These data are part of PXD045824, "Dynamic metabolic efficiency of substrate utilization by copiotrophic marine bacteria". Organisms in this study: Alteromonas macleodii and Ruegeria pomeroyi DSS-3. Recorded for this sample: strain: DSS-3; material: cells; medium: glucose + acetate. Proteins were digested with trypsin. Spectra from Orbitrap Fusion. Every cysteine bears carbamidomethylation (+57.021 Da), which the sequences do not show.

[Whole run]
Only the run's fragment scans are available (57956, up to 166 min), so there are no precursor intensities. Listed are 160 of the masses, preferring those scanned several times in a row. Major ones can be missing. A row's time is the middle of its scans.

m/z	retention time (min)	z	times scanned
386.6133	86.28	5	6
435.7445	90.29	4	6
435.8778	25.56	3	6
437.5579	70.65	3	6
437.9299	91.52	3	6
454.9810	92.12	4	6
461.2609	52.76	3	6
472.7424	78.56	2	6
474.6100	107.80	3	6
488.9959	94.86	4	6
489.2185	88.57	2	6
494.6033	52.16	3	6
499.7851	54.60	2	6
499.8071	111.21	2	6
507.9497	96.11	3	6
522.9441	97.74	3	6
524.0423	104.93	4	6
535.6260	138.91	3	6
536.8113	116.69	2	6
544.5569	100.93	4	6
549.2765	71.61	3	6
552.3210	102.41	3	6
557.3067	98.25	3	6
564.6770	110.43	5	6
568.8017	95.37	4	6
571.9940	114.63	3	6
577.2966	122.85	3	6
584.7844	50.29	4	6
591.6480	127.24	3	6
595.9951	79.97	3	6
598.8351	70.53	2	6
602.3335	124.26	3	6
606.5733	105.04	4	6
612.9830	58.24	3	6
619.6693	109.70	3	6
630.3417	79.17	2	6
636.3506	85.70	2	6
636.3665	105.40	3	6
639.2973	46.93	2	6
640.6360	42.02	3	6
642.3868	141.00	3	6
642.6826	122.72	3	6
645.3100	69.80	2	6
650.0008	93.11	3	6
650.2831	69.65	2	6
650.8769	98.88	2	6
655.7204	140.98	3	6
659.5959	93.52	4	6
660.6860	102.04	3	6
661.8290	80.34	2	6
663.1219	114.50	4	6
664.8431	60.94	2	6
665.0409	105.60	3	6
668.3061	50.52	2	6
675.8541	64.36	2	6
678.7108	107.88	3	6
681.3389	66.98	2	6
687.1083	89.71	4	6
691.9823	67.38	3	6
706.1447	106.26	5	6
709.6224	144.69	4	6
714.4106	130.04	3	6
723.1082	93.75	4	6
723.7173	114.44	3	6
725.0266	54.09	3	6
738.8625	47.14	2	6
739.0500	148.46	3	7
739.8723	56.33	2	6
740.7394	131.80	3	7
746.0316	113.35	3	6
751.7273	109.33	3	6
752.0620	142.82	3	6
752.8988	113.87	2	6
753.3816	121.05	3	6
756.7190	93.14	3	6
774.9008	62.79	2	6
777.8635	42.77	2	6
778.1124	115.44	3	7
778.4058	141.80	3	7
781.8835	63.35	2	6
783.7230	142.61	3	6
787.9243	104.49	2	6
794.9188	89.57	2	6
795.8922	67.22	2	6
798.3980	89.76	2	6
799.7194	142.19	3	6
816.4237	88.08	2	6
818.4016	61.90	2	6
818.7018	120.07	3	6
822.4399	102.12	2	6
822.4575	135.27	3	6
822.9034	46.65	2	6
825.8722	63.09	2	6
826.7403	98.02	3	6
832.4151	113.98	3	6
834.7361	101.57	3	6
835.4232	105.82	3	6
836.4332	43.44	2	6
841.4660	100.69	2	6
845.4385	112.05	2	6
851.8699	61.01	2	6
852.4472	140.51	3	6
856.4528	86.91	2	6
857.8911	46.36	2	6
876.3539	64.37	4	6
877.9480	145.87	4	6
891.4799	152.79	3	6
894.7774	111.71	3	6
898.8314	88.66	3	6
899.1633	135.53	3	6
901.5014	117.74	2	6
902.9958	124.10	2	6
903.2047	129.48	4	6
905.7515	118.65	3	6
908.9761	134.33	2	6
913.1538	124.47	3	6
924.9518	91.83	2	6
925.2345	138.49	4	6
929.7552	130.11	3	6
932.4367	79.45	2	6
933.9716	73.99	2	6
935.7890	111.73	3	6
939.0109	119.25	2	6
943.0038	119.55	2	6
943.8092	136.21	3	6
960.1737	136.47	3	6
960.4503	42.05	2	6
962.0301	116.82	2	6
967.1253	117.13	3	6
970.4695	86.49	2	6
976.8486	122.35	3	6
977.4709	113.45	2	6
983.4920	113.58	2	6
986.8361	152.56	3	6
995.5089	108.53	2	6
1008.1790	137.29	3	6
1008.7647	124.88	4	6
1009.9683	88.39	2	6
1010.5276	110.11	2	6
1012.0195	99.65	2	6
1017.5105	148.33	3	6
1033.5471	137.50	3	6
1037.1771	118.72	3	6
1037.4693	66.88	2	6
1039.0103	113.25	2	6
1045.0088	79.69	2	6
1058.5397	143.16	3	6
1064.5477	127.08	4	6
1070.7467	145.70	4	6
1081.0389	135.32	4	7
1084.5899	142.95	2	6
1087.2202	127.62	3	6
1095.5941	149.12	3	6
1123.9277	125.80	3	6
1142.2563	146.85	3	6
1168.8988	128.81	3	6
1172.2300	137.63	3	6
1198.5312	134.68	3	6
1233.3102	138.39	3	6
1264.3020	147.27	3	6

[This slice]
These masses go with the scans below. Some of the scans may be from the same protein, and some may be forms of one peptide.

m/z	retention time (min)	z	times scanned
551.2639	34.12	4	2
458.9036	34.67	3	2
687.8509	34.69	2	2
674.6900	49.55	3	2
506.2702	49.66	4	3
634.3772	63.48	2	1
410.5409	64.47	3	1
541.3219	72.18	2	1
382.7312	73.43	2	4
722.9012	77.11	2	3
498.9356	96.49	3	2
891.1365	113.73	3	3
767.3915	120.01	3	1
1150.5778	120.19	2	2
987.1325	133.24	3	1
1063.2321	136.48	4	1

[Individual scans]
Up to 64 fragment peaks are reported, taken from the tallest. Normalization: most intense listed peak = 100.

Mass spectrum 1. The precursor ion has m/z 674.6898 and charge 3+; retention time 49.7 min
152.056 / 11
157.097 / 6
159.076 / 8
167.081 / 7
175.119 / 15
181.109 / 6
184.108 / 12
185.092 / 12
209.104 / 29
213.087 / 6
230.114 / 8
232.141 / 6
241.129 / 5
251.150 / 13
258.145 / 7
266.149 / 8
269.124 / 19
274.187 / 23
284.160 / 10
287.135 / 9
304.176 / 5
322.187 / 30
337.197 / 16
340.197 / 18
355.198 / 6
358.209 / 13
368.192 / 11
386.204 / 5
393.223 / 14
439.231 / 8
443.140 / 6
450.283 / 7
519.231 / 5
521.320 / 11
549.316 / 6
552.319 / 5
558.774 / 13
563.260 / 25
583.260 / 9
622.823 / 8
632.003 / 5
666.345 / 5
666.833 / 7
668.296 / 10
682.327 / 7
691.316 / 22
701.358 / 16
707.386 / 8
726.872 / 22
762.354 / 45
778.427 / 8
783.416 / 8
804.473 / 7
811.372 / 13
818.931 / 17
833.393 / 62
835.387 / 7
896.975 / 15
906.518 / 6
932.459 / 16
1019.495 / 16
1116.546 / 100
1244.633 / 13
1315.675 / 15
Peptide candidates:
1. AGTGVALHAKPSVAAQCEVR (0.99)
Source protein: Phosphoserine phosphatase (serB-2, Q5LN59)
Assignments: 157.097 -> internal-GV; 159.076 -> internal-GT; 167.081 -> internal-PS-H2O; 175.119 -> y1; 181.109 -> internal-HA-CO; 185.092 -> internal-PS; 209.104 -> internal-HA; 230.114 -> b3; 251.150 -> internal-LH; 258.145 -> internal-TGV; 266.149 -> internal-PSV-H2O; 269.124 -> b4-H2O; 274.187 -> y2; 284.160 -> internal-PSV; 287.135 -> b4; 322.187 -> internal-ALH; 337.197 -> internal-HAK; 355.198 -> internal-PSVA; 358.209 -> a5; 368.192 -> b5-H2O; 386.204 -> b5; 393.223 -> internal-ALHA; 439.231 -> b6-H2O; 450.283 -> internal-LHAK; 552.319 -> b7-H2O; 558.774 -> y10++; 563.260 -> y4; 622.823 -> y11++; 632.003 -> y18+++; 691.316 -> y5; 707.386 -> b8; 726.872 -> y13++; 762.354 -> y6; 778.427 -> b9; 783.416 -> y14++; 818.931 -> y15++; 833.393 -> y7; 896.975 -> y17++; 906.518 -> b10; 932.459 -> y8; 1019.495 -> y9; 1116.546 -> y10; 1244.633 -> y11; 1315.675 -> y12

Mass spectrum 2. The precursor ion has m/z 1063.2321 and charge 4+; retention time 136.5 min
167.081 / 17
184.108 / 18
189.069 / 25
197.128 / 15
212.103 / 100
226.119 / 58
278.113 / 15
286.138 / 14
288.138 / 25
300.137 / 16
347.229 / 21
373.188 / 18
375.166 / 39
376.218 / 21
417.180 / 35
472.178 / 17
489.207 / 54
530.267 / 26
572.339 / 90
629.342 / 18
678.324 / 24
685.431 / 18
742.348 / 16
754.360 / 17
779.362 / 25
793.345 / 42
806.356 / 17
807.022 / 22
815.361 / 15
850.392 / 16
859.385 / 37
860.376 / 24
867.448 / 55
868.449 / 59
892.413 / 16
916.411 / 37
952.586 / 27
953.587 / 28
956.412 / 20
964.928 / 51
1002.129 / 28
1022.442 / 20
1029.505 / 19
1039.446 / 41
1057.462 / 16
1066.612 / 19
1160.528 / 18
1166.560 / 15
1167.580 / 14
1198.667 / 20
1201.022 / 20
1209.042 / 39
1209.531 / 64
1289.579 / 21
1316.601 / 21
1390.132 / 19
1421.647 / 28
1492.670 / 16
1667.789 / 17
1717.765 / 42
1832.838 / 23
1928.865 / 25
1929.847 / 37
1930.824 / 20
Peptide candidates: none found
Some peaks fit a peptide that may have been co-isolated: MGVEIVPSHNELDYTFPNYNPNPEAMEMLHDMADTVK, 4+, precursor 1062.98. Ions: 189.069 -> b2; 288.138 -> b3; 347.229 -> y3; 417.180 -> b4; 530.267 -> b5; 779.362 -> y7; 1029.505 -> y9; 1289.579 -> y11; 1717.765 -> y15; 1928.865 -> y17

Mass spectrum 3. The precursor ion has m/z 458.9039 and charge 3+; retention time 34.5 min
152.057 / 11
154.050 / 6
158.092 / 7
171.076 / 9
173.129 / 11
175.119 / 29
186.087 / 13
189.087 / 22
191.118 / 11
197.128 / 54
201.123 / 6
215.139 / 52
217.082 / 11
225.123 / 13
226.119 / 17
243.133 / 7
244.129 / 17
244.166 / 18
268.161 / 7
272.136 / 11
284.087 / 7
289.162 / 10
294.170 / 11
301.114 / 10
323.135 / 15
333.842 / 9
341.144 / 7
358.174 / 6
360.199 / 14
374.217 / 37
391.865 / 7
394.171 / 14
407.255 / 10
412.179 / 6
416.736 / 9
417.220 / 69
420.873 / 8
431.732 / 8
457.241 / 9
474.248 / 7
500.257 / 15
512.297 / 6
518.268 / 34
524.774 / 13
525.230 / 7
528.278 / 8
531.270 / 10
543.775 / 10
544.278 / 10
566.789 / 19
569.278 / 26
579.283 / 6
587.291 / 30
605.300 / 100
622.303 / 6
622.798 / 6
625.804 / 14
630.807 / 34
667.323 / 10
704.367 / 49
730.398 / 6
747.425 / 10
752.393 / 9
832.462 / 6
Peptide candidates:
1. ELANDKVSTGANR (0.99)
Source protein: Uncharacterized protein (SPO0899, Q5LV03)
Assignments: 158.092 -> y1-NH3; 171.076 -> internal-ST-H2O; 175.119 -> y1; 186.087 -> internal-AN; 189.087 -> internal-ST; 215.139 -> a2; 225.123 -> b2-H2O; 243.133 -> b2; 244.129 -> internal-DK; 272.136 -> y2-NH3; 289.162 -> y2; 301.114 -> internal-AND; 358.174 -> internal-NDK; 360.199 -> y3; 416.736 -> y8++; 417.220 -> y4; 457.241 -> internal-NDKV; 474.248 -> y9++; 500.257 -> y5-H2O; 518.268 -> y5; 525.230 -> b5-H2O; 531.270 -> y10++; 543.775 -> b11++; 544.278 -> b11++ M+1; 566.789 -> y11++; 587.291 -> y6-H2O; 605.300 -> y6; 704.367 -> y7; 752.393 -> b7-H2O; 832.462 -> y8

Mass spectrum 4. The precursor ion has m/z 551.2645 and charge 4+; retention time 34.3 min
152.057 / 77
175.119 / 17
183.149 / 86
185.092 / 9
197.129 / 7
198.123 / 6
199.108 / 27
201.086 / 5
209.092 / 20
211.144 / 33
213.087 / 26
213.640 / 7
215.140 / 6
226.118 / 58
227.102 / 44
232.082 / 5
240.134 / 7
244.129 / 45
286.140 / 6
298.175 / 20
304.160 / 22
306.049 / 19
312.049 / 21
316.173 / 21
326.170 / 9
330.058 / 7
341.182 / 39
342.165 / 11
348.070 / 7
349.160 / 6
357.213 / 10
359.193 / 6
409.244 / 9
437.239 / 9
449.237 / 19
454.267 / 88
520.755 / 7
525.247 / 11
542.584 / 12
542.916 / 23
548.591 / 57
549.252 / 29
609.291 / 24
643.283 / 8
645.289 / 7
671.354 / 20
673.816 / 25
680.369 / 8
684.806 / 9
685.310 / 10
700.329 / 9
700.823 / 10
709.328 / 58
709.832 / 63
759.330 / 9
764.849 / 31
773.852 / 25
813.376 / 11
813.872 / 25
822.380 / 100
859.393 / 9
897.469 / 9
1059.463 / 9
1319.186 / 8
Peptide candidates:
1. SIARMKDHVTDNCDSPSLR (0.60)
2. something else (0.40)
Source protein: Uncharacterized protein (SPO0899, Q5LV03), if the peptide is right
Assignments: 175.119 -> y1; 548.591 -> b14+++; 700.823 -> y12++; 764.849 -> b13++; 813.376 -> b14-H2O++; 813.872 -> y14-NH3++; 822.380 -> b14++

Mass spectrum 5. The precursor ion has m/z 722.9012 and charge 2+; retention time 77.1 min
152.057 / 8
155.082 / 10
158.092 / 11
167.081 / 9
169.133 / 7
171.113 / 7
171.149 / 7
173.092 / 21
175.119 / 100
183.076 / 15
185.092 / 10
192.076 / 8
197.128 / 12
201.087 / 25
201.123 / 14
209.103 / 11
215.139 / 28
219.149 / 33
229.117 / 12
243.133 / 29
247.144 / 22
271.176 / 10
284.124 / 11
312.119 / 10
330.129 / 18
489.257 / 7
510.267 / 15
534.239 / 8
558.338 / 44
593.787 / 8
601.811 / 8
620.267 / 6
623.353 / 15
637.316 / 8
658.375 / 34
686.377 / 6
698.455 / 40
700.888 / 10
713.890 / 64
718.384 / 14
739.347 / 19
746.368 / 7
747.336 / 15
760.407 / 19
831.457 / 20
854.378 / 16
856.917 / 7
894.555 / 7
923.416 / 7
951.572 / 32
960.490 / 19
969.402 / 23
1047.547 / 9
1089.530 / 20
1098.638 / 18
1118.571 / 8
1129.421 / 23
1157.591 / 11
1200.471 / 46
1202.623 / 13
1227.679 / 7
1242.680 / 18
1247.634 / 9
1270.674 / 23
Peptide candidates:
1. EAEFGGRPVTLLR (0.99)
Source protein: Acetyltransferase, GNAT family (SPO2273, Q5LR58)
Assignments: 158.092 -> y1-NH3; 169.133 -> internal-PV-CO; 173.092 -> a2; 175.119 -> y1; 183.076 -> b2-H2O; 197.128 -> internal-PV; 201.087 -> b2; 201.123 -> internal-VT; 215.139 -> internal-TL; 271.176 -> y2-NH3; 312.119 -> b3-H2O; 330.129 -> b3; 558.338 -> y10++; 658.375 -> y12++; 698.455 -> y6; 713.890 -> parent-H2O++; 747.336 -> b7; 894.555 -> y8-NH3; 951.572 -> y9-NH3; 1098.638 -> y10-NH3; 1157.591 -> b11; 1227.679 -> y11-NH3; 1242.680 -> a12; 1270.674 -> b12
Likely interfering peptide: VFACDDSYWQR, 2+, precursor 723.81. Ions: 247.144 -> b2; 489.257 -> y3; 739.347 -> y5; 854.378 -> y6; 969.402 -> y7; 1200.471 -> y9

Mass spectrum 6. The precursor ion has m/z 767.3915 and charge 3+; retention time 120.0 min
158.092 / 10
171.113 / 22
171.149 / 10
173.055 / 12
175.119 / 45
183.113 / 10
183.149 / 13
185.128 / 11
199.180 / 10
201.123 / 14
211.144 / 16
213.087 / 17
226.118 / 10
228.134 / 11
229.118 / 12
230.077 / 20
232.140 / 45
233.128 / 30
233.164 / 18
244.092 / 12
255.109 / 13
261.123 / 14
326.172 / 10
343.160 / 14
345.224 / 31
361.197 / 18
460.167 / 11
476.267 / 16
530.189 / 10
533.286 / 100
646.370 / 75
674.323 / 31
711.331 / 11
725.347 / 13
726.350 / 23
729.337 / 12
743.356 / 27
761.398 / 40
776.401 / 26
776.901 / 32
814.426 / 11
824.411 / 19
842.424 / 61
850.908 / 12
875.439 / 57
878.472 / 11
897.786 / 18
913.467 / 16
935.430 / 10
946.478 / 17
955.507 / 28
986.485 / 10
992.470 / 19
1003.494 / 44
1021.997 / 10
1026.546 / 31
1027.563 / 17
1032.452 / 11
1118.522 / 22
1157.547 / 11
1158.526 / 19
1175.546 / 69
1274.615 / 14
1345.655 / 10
Peptide candidates:
1. LGLSEQDVIAVGDGANDLGMLGR (0.99)
Source protein: Phosphoserine phosphatase (serB-2, Q5LN59)
Assignments: 158.092 -> y1-NH3; 171.113 -> b2; 173.055 -> internal-GD; 175.119 -> y1; 183.113 -> internal-LS-H2O; 185.128 -> internal-IA; 201.123 -> internal-LS; 228.134 -> internal-AVG; 229.118 -> internal-DL; 230.077 -> internal-ND; 232.140 -> y2; 244.092 -> internal-QD; 343.160 -> internal-QDV; 345.224 -> y3; 460.167 -> internal-SEQD; 476.267 -> y4; 533.286 -> y5; 646.370 -> y6; 725.347 -> b7-H2O; 743.356 -> b7; 761.398 -> y7; 814.426 -> a8; 824.411 -> b8-H2O; 842.424 -> b8; 875.439 -> y8; 946.478 -> y9; 955.507 -> b9; 1003.494 -> y10; 1026.546 -> b10; 1118.522 -> y11; 1158.526 -> y12-NH3; 1175.546 -> y12; 1274.615 -> y13; 1345.655 -> y14

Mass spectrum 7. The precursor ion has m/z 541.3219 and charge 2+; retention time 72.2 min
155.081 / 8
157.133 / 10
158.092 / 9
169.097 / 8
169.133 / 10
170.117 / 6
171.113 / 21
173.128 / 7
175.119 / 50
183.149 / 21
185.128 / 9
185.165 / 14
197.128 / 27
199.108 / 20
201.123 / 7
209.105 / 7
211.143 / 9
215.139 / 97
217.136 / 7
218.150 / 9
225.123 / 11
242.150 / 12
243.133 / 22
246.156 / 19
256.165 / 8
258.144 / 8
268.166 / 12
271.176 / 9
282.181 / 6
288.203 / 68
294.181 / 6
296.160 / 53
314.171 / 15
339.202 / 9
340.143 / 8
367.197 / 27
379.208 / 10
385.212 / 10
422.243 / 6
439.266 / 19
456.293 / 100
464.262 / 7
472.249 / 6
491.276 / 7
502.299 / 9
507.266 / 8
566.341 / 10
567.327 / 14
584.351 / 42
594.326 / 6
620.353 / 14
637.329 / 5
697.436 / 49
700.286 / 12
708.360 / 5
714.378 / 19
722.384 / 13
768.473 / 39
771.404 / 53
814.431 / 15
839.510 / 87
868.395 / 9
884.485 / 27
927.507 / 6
Peptide candidates:
1. EIAALQPALR (0.99)
Source protein: Uncharacterized protein (SPO0899, Q5LV03)
Assignments: 157.133 -> internal-IA-CO; 158.092 -> y1-NH3; 169.097 -> internal-PA; 175.119 -> y1; 185.128 -> internal-IA; 215.139 -> a2; 225.123 -> b2-H2O; 242.150 -> internal-LQ; 243.133 -> b2; 256.165 -> internal-IAA; 271.176 -> y2-NH3; 282.181 -> internal-PAL; 288.203 -> y2; 296.160 -> b3-H2O; 314.171 -> b3; 339.202 -> internal-LQP; 367.197 -> b4-H2O; 385.212 -> b4; 439.266 -> y4-NH3; 456.293 -> y4; 567.327 -> y5-NH3; 584.351 -> y5; 697.436 -> y6; 768.473 -> y7; 839.510 -> y8
Likely interfering peptide: AHMMSAAAMGATAFQK, 3+, precursor 541.92. Ions: 209.105 -> b2; 340.143 -> b3; 422.243 -> y3; 594.326 -> y5; 700.286 -> b7; 722.384 -> y7

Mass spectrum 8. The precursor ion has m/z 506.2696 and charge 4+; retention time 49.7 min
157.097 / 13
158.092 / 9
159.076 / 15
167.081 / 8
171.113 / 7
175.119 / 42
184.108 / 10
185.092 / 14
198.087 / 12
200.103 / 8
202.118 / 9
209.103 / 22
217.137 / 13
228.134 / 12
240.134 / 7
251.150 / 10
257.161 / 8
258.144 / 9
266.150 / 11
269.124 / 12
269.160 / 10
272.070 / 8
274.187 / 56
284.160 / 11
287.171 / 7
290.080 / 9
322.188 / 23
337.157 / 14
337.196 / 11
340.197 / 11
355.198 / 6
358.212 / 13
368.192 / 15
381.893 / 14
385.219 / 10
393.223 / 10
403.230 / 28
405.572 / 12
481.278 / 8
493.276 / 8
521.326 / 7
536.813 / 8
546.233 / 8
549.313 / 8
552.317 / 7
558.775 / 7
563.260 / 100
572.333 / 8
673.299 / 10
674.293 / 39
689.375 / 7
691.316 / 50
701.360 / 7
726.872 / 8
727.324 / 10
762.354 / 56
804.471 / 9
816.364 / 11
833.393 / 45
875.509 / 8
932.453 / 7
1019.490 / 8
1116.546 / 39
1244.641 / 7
The same neutral mass as scan 1, at another charge and at about the same time. Shared peaks include scan 1's y6, y7, y8, y9, y10, y10++, y11 and y13++.
Peptide candidates:
1. AGTGVALHAKPSVAAQCEVR (0.99)
Source protein: Phosphoserine phosphatase (serB-2, Q5LN59)
Assignments: 157.097 -> internal-GV; 158.092 -> y1-NH3; 159.076 -> internal-GT; 167.081 -> internal-PS-H2O; 171.113 -> internal-VA; 175.119 -> y1; 185.092 -> internal-PS; 200.103 -> internal-AQ; 202.118 -> y3++; 209.103 -> internal-HA; 228.134 -> internal-GVA; 240.134 -> internal-TGV-H2O; 251.150 -> internal-LH; 257.161 -> y2-NH3; 258.144 -> internal-TGV; 266.150 -> internal-PSV-H2O; 269.124 -> b4-H2O; 272.070 -> internal-CE-H2O; 274.187 -> y2; 284.160 -> internal-PSV; 290.080 -> internal-CE; 322.188 -> internal-ALH; 337.157 -> y5-H2O++; 337.196 -> internal-HAK; 355.198 -> internal-PSVA; 368.192 -> b5-H2O; 385.219 -> y3-H2O; 393.223 -> internal-ALHA; 403.230 -> y3; 546.233 -> y4-NH3; 552.317 -> b7-H2O; 558.775 -> y10++; 563.260 -> y4; 674.293 -> y5-NH3; 689.375 -> b8-H2O; 691.316 -> y5; 726.872 -> y13++; 762.354 -> y6; 816.364 -> y7-NH3; 833.393 -> y7; 932.453 -> y8; 1019.490 -> y9; 1116.546 -> y10; 1244.641 -> y11

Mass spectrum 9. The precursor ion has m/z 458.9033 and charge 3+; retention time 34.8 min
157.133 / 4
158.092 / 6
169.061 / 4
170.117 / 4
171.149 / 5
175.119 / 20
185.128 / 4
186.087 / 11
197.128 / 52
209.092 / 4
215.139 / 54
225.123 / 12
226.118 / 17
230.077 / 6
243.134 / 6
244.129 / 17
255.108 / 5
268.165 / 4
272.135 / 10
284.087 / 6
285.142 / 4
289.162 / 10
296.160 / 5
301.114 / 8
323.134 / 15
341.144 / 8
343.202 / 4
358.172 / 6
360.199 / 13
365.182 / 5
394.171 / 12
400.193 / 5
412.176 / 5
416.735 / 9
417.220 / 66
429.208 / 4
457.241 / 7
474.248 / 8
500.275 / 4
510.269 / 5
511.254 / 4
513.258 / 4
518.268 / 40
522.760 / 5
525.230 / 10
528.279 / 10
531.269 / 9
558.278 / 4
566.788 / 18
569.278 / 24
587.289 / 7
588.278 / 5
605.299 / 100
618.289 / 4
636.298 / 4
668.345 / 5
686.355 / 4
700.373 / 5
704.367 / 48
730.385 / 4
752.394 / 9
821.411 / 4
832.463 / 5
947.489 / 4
Same precursor as scan 3 and at about the same time. Recurring here: that scan's y5, y6, y7, y8, y8++, y9++, y10++ and y11++.
Peptide candidates:
1. ELANDKVSTGANR (0.99)
Source protein: Uncharacterized protein (SPO0899, Q5LV03)
Assignments: 157.133 -> internal-LA-CO; 158.092 -> y1-NH3; 175.119 -> y1; 185.128 -> internal-LA; 186.087 -> internal-AN; 215.139 -> a2; 225.123 -> b2-H2O; 230.077 -> internal-ND; 243.134 -> b2; 244.129 -> internal-DK; 272.135 -> y2-NH3; 289.162 -> y2; 296.160 -> b3-H2O; 301.114 -> internal-AND; 358.172 -> internal-NDK; 360.199 -> y3; 400.193 -> y4-NH3; 416.735 -> y8++; 417.220 -> y4; 429.208 -> internal-ANDK; 457.241 -> internal-NDKV; 474.248 -> y9++; 518.268 -> y5; 522.760 -> y10-NH3++; 525.230 -> b5-H2O; 531.269 -> y10++; 558.278 -> y11-NH3++; 566.788 -> y11++; 587.289 -> y6-H2O; 588.278 -> y6-NH3; 605.299 -> y6; 686.355 -> y7-H2O; 704.367 -> y7; 752.394 -> b7-H2O; 832.463 -> y8; 947.489 -> y9

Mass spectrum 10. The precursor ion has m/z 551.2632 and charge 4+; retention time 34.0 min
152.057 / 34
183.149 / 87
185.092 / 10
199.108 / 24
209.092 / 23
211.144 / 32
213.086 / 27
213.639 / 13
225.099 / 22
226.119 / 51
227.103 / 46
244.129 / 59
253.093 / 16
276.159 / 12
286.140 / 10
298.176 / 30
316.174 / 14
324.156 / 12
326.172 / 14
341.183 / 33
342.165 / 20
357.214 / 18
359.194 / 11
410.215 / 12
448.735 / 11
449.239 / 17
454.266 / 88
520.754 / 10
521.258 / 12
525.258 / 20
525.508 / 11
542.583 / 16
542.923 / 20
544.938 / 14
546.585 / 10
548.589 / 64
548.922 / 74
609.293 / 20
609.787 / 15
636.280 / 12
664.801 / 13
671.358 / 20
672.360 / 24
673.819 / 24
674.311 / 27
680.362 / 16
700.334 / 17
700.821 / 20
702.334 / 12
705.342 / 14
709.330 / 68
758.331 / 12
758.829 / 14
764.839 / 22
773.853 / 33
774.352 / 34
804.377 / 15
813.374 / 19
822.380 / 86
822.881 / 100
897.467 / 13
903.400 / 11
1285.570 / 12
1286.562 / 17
Peptide candidates:
1. SIARMKDHVTDNCDSPSLR (0.60)
2. something else (0.40)
Source protein: Uncharacterized protein (SPO0899, Q5LV03), if the peptide is right
Assignments: 548.589 -> b14+++; 548.922 -> b14+++ M+1; 700.821 -> y12++; 758.331 -> y13++; 758.829 -> y13++ M+1; 764.839 -> b13++; 813.374 -> b14-H2O++; 822.380 -> b14++; 822.881 -> b14++ M+1

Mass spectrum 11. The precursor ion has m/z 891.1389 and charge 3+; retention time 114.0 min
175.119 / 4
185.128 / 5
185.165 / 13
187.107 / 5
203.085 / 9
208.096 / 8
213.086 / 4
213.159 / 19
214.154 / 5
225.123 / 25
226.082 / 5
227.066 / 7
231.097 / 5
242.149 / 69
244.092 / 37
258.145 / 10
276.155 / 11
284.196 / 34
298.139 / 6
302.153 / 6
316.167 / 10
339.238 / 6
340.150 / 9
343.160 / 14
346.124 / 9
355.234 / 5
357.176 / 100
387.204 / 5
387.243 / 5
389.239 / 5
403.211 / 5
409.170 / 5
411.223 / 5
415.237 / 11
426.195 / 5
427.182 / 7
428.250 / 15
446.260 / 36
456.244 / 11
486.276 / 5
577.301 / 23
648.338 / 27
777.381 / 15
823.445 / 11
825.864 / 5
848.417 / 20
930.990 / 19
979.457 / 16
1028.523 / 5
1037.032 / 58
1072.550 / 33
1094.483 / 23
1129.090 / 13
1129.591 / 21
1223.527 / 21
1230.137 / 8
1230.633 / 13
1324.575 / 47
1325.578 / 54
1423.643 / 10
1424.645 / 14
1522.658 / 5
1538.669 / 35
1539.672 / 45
Peptide candidates:
1. LVAMIAPDNTPSLGLAQSLGYRPMR (0.90)
Source protein: Acetyltransferase, GNAT family (SPO2273, Q5LR58)
Assignments: 175.119 -> y1; 185.165 -> a2; 213.159 -> b2; 258.145 -> internal-SLG; 284.196 -> b3; 302.153 -> internal-VAM; 316.167 -> internal-AMI; 355.234 -> internal-LGLA; 387.204 -> internal-AMIA; 387.243 -> a4; 403.211 -> y3; 415.237 -> b4; 823.445 -> y15++; 930.990 -> y17++; 1028.523 -> y19-NH3++; 1037.032 -> y19++; 1072.550 -> y20++; 1129.090 -> y21++; 1129.591 -> y21++ M+1; 1230.137 -> y23++; 1230.633 -> y23++ M+1
Likely interfering peptide: IQDVTEDMAEAMGLEK, 2+, precursor 890.41. Ions: 242.149 -> b2; 276.155 -> y2; 357.176 -> b3; 389.239 -> y3; 446.260 -> y4; 456.244 -> b4; 577.301 -> y5; 648.338 -> y6; 777.381 -> y7; 848.417 -> y8; 979.457 -> y9; 1094.483 -> y10; 1223.527 -> y11; 1324.575 -> y12; 1423.643 -> y13; 1538.669 -> y14

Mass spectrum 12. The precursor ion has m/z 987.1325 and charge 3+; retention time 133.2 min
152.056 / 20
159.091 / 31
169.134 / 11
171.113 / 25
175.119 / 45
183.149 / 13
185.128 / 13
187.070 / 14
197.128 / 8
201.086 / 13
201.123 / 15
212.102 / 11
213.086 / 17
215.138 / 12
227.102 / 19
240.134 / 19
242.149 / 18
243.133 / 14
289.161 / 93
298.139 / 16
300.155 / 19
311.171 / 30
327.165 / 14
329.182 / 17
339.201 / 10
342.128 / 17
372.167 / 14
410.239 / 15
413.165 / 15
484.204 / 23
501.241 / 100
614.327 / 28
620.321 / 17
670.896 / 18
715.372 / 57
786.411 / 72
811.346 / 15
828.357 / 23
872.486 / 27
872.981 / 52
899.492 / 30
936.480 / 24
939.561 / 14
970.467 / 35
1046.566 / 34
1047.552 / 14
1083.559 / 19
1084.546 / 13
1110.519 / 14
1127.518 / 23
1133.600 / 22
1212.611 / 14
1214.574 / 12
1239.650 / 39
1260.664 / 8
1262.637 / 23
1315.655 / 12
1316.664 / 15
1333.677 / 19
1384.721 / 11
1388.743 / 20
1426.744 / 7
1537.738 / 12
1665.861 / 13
Peptide candidates:
1. NAWGGGDAVWLSPDEAAEFSLATLPDNR (0.98)
Source protein: Phosphoserine phosphatase (serB-2, Q5LN59)
Assignments: 159.091 -> W immonium; 171.113 -> internal-AV; 175.119 -> y1; 185.128 -> internal-LA; 187.070 -> internal-DA; 197.128 -> internal-TL-H2O; 201.086 -> internal-EA; 201.123 -> internal-LS; 213.086 -> internal-PD; 215.138 -> internal-TL; 289.161 -> y2; 342.128 -> internal-PDE; 372.167 -> b3; 413.165 -> internal-PDEA; 484.204 -> internal-PDEAA; 501.241 -> y4; 614.327 -> y5; 715.372 -> y6; 786.411 -> y7; 828.357 -> b9; 899.492 -> y8; 1127.518 -> b11; 1133.600 -> y10; 1262.637 -> y11; 1315.655 -> y12-H2O; 1316.664 -> y12-H2O M+1; 1333.677 -> y12

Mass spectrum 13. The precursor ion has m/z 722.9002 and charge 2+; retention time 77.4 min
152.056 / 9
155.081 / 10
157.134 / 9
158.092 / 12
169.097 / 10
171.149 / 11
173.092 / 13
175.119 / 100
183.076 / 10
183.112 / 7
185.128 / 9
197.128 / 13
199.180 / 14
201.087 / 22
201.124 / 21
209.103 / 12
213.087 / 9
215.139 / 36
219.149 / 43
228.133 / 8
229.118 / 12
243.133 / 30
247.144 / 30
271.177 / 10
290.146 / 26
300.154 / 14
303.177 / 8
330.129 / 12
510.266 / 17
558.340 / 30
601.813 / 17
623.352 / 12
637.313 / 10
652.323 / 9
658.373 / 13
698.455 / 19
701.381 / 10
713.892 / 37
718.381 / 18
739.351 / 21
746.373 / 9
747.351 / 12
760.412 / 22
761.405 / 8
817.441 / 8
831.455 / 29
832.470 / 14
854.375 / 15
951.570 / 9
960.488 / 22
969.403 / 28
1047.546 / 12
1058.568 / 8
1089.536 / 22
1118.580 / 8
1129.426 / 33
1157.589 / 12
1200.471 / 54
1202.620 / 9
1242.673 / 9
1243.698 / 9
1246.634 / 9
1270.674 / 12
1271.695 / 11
The same precursor as scan 5 and at about the same time. The peaks in common include that scan's b3, b7, b11, b12, y1, y6, y10++ and y12++.
Peptide candidates:
1. EAEFGGRPVTLLR (0.99)
Source protein: Acetyltransferase, GNAT family (SPO2273, Q5LR58)
Assignments: 158.092 -> y1-NH3; 173.092 -> a2; 175.119 -> y1; 183.076 -> b2-H2O; 201.087 -> b2; 271.177 -> y2-NH3; 330.129 -> b3; 558.340 -> y10++; 658.373 -> y12++; 698.455 -> y6; 713.892 -> parent-H2O++; 747.351 -> b7; 951.570 -> y9-NH3; 1157.589 -> b11; 1270.674 -> b12
Likely interfering peptide: VFACDDSYWQR, 2+, precursor 723.81. Ions: 247.144 -> b2; 303.177 -> y2; 652.323 -> y4; 739.351 -> y5; 854.375 -> y6; 969.403 -> y7; 1200.471 -> y9

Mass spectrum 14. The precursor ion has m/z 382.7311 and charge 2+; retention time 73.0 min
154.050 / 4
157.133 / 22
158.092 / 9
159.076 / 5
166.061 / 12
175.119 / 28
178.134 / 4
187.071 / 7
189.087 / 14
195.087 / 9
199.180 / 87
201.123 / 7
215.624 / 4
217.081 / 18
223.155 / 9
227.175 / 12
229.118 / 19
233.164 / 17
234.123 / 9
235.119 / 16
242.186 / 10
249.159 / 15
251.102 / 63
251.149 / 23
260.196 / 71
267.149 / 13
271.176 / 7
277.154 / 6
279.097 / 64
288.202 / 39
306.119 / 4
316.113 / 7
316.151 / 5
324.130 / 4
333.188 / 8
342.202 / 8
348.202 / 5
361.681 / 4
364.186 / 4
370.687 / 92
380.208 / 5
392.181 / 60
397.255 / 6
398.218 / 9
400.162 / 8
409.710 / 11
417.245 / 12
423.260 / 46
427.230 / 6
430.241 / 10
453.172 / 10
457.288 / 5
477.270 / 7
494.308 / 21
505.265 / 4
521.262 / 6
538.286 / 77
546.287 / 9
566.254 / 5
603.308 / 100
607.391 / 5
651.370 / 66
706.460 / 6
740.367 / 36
Peptide candidates:
1. HIGGKPR (0.90)
Source protein: Acetyltransferase, GNAT family (SPO2273, Q5LR58)
Assignments: 158.092 -> y1-NH3; 175.119 -> y1; 223.155 -> a2; 251.149 -> b2; 457.288 -> y4
Likely interfering peptide: FFLHGEELR, 3+, precursor 383.20. Ions: 288.202 -> y2; 417.245 -> y3; 546.287 -> y4; 603.308 -> y5; 740.367 -> y6

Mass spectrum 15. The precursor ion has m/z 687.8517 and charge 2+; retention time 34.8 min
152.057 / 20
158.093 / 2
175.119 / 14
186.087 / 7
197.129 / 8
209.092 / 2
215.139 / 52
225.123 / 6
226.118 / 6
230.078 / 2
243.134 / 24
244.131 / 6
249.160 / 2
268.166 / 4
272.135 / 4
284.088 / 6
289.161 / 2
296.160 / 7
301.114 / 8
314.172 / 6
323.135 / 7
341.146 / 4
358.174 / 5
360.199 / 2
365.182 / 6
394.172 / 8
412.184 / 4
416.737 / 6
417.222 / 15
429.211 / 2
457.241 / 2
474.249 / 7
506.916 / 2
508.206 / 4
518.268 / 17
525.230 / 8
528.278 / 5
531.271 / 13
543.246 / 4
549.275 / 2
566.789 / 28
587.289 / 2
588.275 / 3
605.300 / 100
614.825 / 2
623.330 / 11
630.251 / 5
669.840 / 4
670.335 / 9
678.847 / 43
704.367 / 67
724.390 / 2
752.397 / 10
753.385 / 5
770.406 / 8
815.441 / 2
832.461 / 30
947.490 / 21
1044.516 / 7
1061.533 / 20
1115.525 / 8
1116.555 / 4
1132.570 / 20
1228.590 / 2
Same neutral mass as scan 9, at another charge and at about the same time. The peaks in common include scan 9's y6, y7, y8, y8++, y9, y9++, y10++ and y11++.
Peptide candidates:
1. ELANDKVSTGANR (0.99)
Source protein: Uncharacterized protein (SPO0899, Q5LV03)
Assignments: 158.093 -> y1-NH3; 175.119 -> y1; 186.087 -> internal-AN; 215.139 -> a2; 225.123 -> b2-H2O; 230.078 -> internal-ND; 243.134 -> b2; 244.131 -> internal-DK; 272.135 -> y2-NH3; 289.161 -> y2; 296.160 -> b3-H2O; 301.114 -> internal-AND; 314.172 -> b3; 358.174 -> internal-NDK; 360.199 -> y3; 416.737 -> y8++; 417.222 -> y4; 429.211 -> internal-ANDK; 457.241 -> internal-NDKV; 474.249 -> y9++; 518.268 -> y5; 525.230 -> b5-H2O; 531.271 -> y10++; 543.246 -> b5; 566.789 -> y11++; 587.289 -> y6-H2O; 588.275 -> y6-NH3; 605.300 -> y6; 623.330 -> y12++; 678.847 -> parent-H2O++; 704.367 -> y7; 752.397 -> b7-H2O; 753.385 -> b7-NH3; 770.406 -> b7; 815.441 -> y8-NH3; 832.461 -> y8; 947.490 -> y9; 1044.516 -> y10-NH3; 1061.533 -> y10; 1132.570 -> y11

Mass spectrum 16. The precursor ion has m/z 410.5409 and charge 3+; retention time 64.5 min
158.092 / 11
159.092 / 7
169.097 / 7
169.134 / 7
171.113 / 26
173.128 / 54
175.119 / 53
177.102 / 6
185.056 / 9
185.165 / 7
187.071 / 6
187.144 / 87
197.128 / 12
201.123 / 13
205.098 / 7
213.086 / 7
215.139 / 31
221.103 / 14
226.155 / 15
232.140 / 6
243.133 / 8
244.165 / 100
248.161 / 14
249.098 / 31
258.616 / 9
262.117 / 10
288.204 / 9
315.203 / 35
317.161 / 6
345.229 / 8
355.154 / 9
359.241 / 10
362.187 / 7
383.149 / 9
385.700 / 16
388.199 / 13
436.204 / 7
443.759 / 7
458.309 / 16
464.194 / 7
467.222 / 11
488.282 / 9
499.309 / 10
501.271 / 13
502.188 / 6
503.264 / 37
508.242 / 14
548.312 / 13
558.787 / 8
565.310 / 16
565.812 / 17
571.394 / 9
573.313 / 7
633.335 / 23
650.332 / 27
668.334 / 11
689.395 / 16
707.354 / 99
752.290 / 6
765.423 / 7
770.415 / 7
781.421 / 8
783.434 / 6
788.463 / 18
Peptide candidates:
1. TLGGMHGWGSVK (0.90)
Source protein: Uncharacterized protein (SPO0899, Q5LV03)
Assignments: 159.092 -> W immonium; 187.144 -> a2; 197.128 -> b2-H2O; 215.139 -> b2; 244.165 -> a3; 315.203 -> y3-H2O; 383.149 -> internal-GGMH; 385.700 -> y7++; 508.242 -> y10++; 633.335 -> y6

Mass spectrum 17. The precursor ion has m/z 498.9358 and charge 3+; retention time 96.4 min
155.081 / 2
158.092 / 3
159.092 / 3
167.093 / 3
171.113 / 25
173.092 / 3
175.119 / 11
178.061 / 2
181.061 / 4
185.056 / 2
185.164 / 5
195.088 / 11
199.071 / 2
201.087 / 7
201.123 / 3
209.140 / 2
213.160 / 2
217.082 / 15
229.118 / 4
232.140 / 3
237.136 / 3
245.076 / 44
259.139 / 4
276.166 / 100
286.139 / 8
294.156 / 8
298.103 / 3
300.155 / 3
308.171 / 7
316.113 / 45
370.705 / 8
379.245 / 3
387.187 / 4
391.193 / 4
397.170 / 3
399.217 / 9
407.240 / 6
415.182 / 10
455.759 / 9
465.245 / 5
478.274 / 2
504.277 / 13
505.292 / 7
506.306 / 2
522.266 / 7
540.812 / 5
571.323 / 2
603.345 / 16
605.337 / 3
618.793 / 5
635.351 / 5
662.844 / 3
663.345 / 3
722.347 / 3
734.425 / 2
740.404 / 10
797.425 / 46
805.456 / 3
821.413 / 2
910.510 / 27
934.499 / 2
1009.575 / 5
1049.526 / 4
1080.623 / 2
Peptide candidates:
1. GLDEAVIGHVLDTR (0.99)
Source protein: Phosphoserine phosphatase (serB-2, Q5LN59)
Assignments: 158.092 -> y1-NH3; 167.093 -> internal-GH-CO; 171.113 -> b2; 173.092 -> internal-EA-CO; 175.119 -> y1; 185.164 -> internal-VI-CO; 195.088 -> internal-GH; 199.071 -> internal-DT-H2O; 201.087 -> internal-EA; 201.123 -> internal-LD-CO; 209.140 -> internal-HV-CO; 213.160 -> internal-VI; 217.082 -> internal-DT; 229.118 -> internal-LD; 237.136 -> internal-HV; 245.076 -> internal-DE; 259.139 -> y2-NH3; 276.166 -> y2; 286.139 -> b3; 294.156 -> internal-GHV; 298.103 -> internal-DEA-H2O; 300.155 -> internal-EAV; 308.171 -> internal-IGH; 316.113 -> internal-DEA; 370.705 -> y6++; 387.187 -> a4; 391.193 -> y3; 397.170 -> b4-H2O; 399.217 -> y7++; 407.240 -> internal-VIGH; 415.182 -> b4; 455.759 -> y8++; 465.245 -> internal-HVLD; 504.277 -> y4; 505.292 -> y9++; 540.812 -> y10++; 603.345 -> y5; 605.337 -> y11++; 662.844 -> y12++; 663.345 -> y12++ M+1; 740.404 -> y6; 797.425 -> y7; 910.510 -> y8; 1009.575 -> y9; 1080.623 -> y10

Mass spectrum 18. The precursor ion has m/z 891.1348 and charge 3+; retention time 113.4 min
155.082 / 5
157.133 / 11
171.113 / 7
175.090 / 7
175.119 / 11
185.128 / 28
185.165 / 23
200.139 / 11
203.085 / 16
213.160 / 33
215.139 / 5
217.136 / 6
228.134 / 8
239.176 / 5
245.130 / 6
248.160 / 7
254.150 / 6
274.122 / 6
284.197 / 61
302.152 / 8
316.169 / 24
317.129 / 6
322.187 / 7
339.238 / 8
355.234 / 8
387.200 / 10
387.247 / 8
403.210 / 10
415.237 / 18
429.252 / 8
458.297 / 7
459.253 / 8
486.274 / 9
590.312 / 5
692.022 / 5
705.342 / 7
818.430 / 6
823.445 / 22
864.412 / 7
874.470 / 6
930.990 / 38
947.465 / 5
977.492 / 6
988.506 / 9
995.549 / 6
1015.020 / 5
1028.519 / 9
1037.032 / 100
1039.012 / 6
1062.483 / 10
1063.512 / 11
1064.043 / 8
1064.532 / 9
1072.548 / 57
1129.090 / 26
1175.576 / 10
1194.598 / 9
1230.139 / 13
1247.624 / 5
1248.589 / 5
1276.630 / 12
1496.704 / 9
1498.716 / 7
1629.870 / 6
Same precursor as scan 11. Recurring here: scan 11's y1, y3, y15++, y17++, y19++, y20++, y21++ and y23++.
Peptide candidates:
1. LVAMIAPDNTPSLGLAQSLGYRPMR (0.90)
Source protein: Acetyltransferase, GNAT family (SPO2273, Q5LR58)
Assignments: 171.113 -> internal-VA; 175.090 -> internal-AM-CO; 175.119 -> y1; 185.165 -> a2; 203.085 -> internal-AM; 213.160 -> b2; 217.136 -> internal-MI-CO; 245.130 -> internal-MI; 284.197 -> b3; 302.152 -> internal-VAM; 316.169 -> internal-AMI; 355.234 -> internal-LGLA; 403.210 -> y3; 415.237 -> b4; 823.445 -> y15++; 930.990 -> y17++; 988.506 -> y18++; 1028.519 -> y19-NH3++; 1037.032 -> y19++; 1064.043 -> y20-NH3++; 1072.548 -> y20++; 1129.090 -> y21++; 1230.139 -> y23++
Likely interfering peptide: LAVGYTLDELDNDITK, 2+, precursor 890.45. Ions: 185.128 -> b2; 248.160 -> y2; 590.312 -> y5; 705.342 -> y6; 818.430 -> y7; 947.465 -> y8; 1175.576 -> y10; 1276.630 -> y11; 1496.704 -> y13

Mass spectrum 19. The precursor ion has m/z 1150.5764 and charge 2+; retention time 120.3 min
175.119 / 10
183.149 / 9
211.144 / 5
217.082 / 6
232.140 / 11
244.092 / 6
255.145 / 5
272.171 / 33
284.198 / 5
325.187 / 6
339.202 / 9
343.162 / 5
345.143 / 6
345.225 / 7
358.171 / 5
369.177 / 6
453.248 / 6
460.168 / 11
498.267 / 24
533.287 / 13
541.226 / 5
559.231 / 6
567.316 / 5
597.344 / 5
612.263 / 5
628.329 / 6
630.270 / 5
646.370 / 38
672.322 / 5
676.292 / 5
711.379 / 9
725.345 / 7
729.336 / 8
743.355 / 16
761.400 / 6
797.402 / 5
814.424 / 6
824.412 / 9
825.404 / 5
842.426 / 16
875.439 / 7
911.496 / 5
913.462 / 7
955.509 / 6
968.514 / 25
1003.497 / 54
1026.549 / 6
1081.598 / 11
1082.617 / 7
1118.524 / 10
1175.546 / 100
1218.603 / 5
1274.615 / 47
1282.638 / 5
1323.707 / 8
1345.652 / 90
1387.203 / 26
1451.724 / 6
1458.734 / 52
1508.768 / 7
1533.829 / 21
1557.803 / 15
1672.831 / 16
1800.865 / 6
Same neutral mass as scan 6, at another charge and at about the same time. Shared peaks include that scan's y6, y7, y8, y10, y11, y12, y13 and y14.
Peptide candidates:
1. LGLSEQDVIAVGDGANDLGMLGR (0.99)
Source protein: Phosphoserine phosphatase (serB-2, Q5LN59)
Assignments: 175.119 -> y1; 217.082 -> internal-SE; 232.140 -> y2; 244.092 -> internal-QD; 284.198 -> b3; 343.162 -> internal-QDV; 345.143 -> internal-SEQ; 345.225 -> y3; 460.168 -> internal-SEQD; 533.287 -> y5; 628.329 -> b6; 646.370 -> y6; 725.345 -> b7-H2O; 743.355 -> b7; 761.400 -> y7; 814.424 -> a8; 824.412 -> b8-H2O; 825.404 -> b8-NH3; 842.426 -> b8; 875.439 -> y8; 955.509 -> b9; 1003.497 -> y10; 1026.549 -> b10; 1118.524 -> y11; 1175.546 -> y12; 1274.615 -> y13; 1345.652 -> y14; 1458.734 -> y15; 1557.803 -> y16; 1672.831 -> y17

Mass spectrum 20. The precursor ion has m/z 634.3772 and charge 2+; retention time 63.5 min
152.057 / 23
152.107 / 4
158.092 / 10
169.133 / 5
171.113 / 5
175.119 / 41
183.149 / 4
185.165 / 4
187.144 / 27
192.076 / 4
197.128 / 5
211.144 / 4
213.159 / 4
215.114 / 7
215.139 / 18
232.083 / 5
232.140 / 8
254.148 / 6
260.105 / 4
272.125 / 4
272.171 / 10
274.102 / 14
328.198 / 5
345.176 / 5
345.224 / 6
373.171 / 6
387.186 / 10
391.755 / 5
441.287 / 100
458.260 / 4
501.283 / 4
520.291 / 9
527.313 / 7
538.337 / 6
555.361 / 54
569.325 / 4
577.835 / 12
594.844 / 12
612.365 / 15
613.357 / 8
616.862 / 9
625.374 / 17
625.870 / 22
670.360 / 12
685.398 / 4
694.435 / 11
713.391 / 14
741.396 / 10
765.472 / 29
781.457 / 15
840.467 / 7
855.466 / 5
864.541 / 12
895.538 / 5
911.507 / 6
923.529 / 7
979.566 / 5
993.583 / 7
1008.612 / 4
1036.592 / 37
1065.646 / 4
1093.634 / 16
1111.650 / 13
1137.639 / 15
Peptide candidates:
1. LTGDVARPILGR (0.99)
Source protein: Phosphoserine phosphatase (serB-2, Q5LN59)
Assignments: 158.092 -> y1-NH3; 171.113 -> internal-VA; 175.119 -> y1; 183.149 -> internal-PI-CO; 187.144 -> a2; 197.128 -> b2-H2O; 211.144 -> internal-PI; 215.114 -> y2-NH3; 215.139 -> b2; 232.140 -> y2; 254.148 -> b3-H2O; 272.125 -> internal-GDV; 274.102 -> internal-TGD; 328.198 -> y3-NH3; 345.224 -> y3; 373.171 -> internal-TGDV; 387.186 -> b4; 391.755 -> y7++; 441.287 -> y8++; 527.313 -> y10++; 538.337 -> y5-NH3; 555.361 -> y5; 569.325 -> y11-NH3++; 577.835 -> y11++; 625.374 -> parent-H2O++; 625.870 -> parent-NH3++; 685.398 -> a7; 694.435 -> y6-NH3; 713.391 -> b7; 765.472 -> y7-NH3; 864.541 -> y8-NH3; 895.538 -> a9; 923.529 -> b9; 979.566 -> y9-NH3; 1036.592 -> y10-NH3; 1065.646 -> a11; 1093.634 -> b11; 1137.639 -> y11-NH3

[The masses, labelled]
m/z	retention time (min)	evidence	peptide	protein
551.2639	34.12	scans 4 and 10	SIARMKDHVTDNCDSPSLR (uncertain)	Uncharacterized protein (Q5LV03), if the peptide is right
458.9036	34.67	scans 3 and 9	ELANDKVSTGANR	Uncharacterized protein (Q5LV03)
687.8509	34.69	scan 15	ELANDKVSTGANR	Uncharacterized protein (Q5LV03)
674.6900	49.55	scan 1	AGTGVALHAKPSVAAQCEVR	serB-2
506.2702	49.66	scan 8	AGTGVALHAKPSVAAQCEVR	serB-2
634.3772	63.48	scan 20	LTGDVARPILGR	serB-2
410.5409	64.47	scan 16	TLGGMHGWGSVK	Uncharacterized protein (Q5LV03)
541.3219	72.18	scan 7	EIAALQPALR	Uncharacterized protein (Q5LV03)
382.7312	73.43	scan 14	HIGGKPR	Acetyltransferase, GNAT family (Q5LR58)
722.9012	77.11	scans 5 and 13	EAEFGGRPVTLLR	Acetyltransferase, GNAT family (Q5LR58)
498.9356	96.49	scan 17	GLDEAVIGHVLDTR	serB-2
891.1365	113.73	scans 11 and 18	LVAMIAPDNTPSLGLAQSLGYRPMR	Acetyltransferase, GNAT family (Q5LR58)
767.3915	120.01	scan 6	LGLSEQDVIAVGDGANDLGMLGR	serB-2
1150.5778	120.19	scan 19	LGLSEQDVIAVGDGANDLGMLGR	serB-2
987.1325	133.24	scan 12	NAWGGGDAVWLSPDEAAEFSLATLPDNR	serB-2
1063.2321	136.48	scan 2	unknown	-

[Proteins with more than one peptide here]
- Scans 1, 6, 8, 12, 17, 19 and 20: 5 peptides of Phosphoserine phosphatase (serB-2, Q5LN59). These scans cover residues 35-62, 143-156, 212-223 and 237-279 of its 302 residues.
- Scans 3, 7, 9, 15 and 16: 3 peptides of Uncharacterized protein (SPO0899, Q5LV03). These scans cover residues 101-110, 248-260 and 306-317 of its 390 residues. Scans 4 and 10 may belong here too.
- Scans 5, 11, 13, 14 and 18: 3 peptides of Acetyltransferase, GNAT family (SPO2273, Q5LR58). These scans cover residues 38-44 and 134-171 of its 179 residues.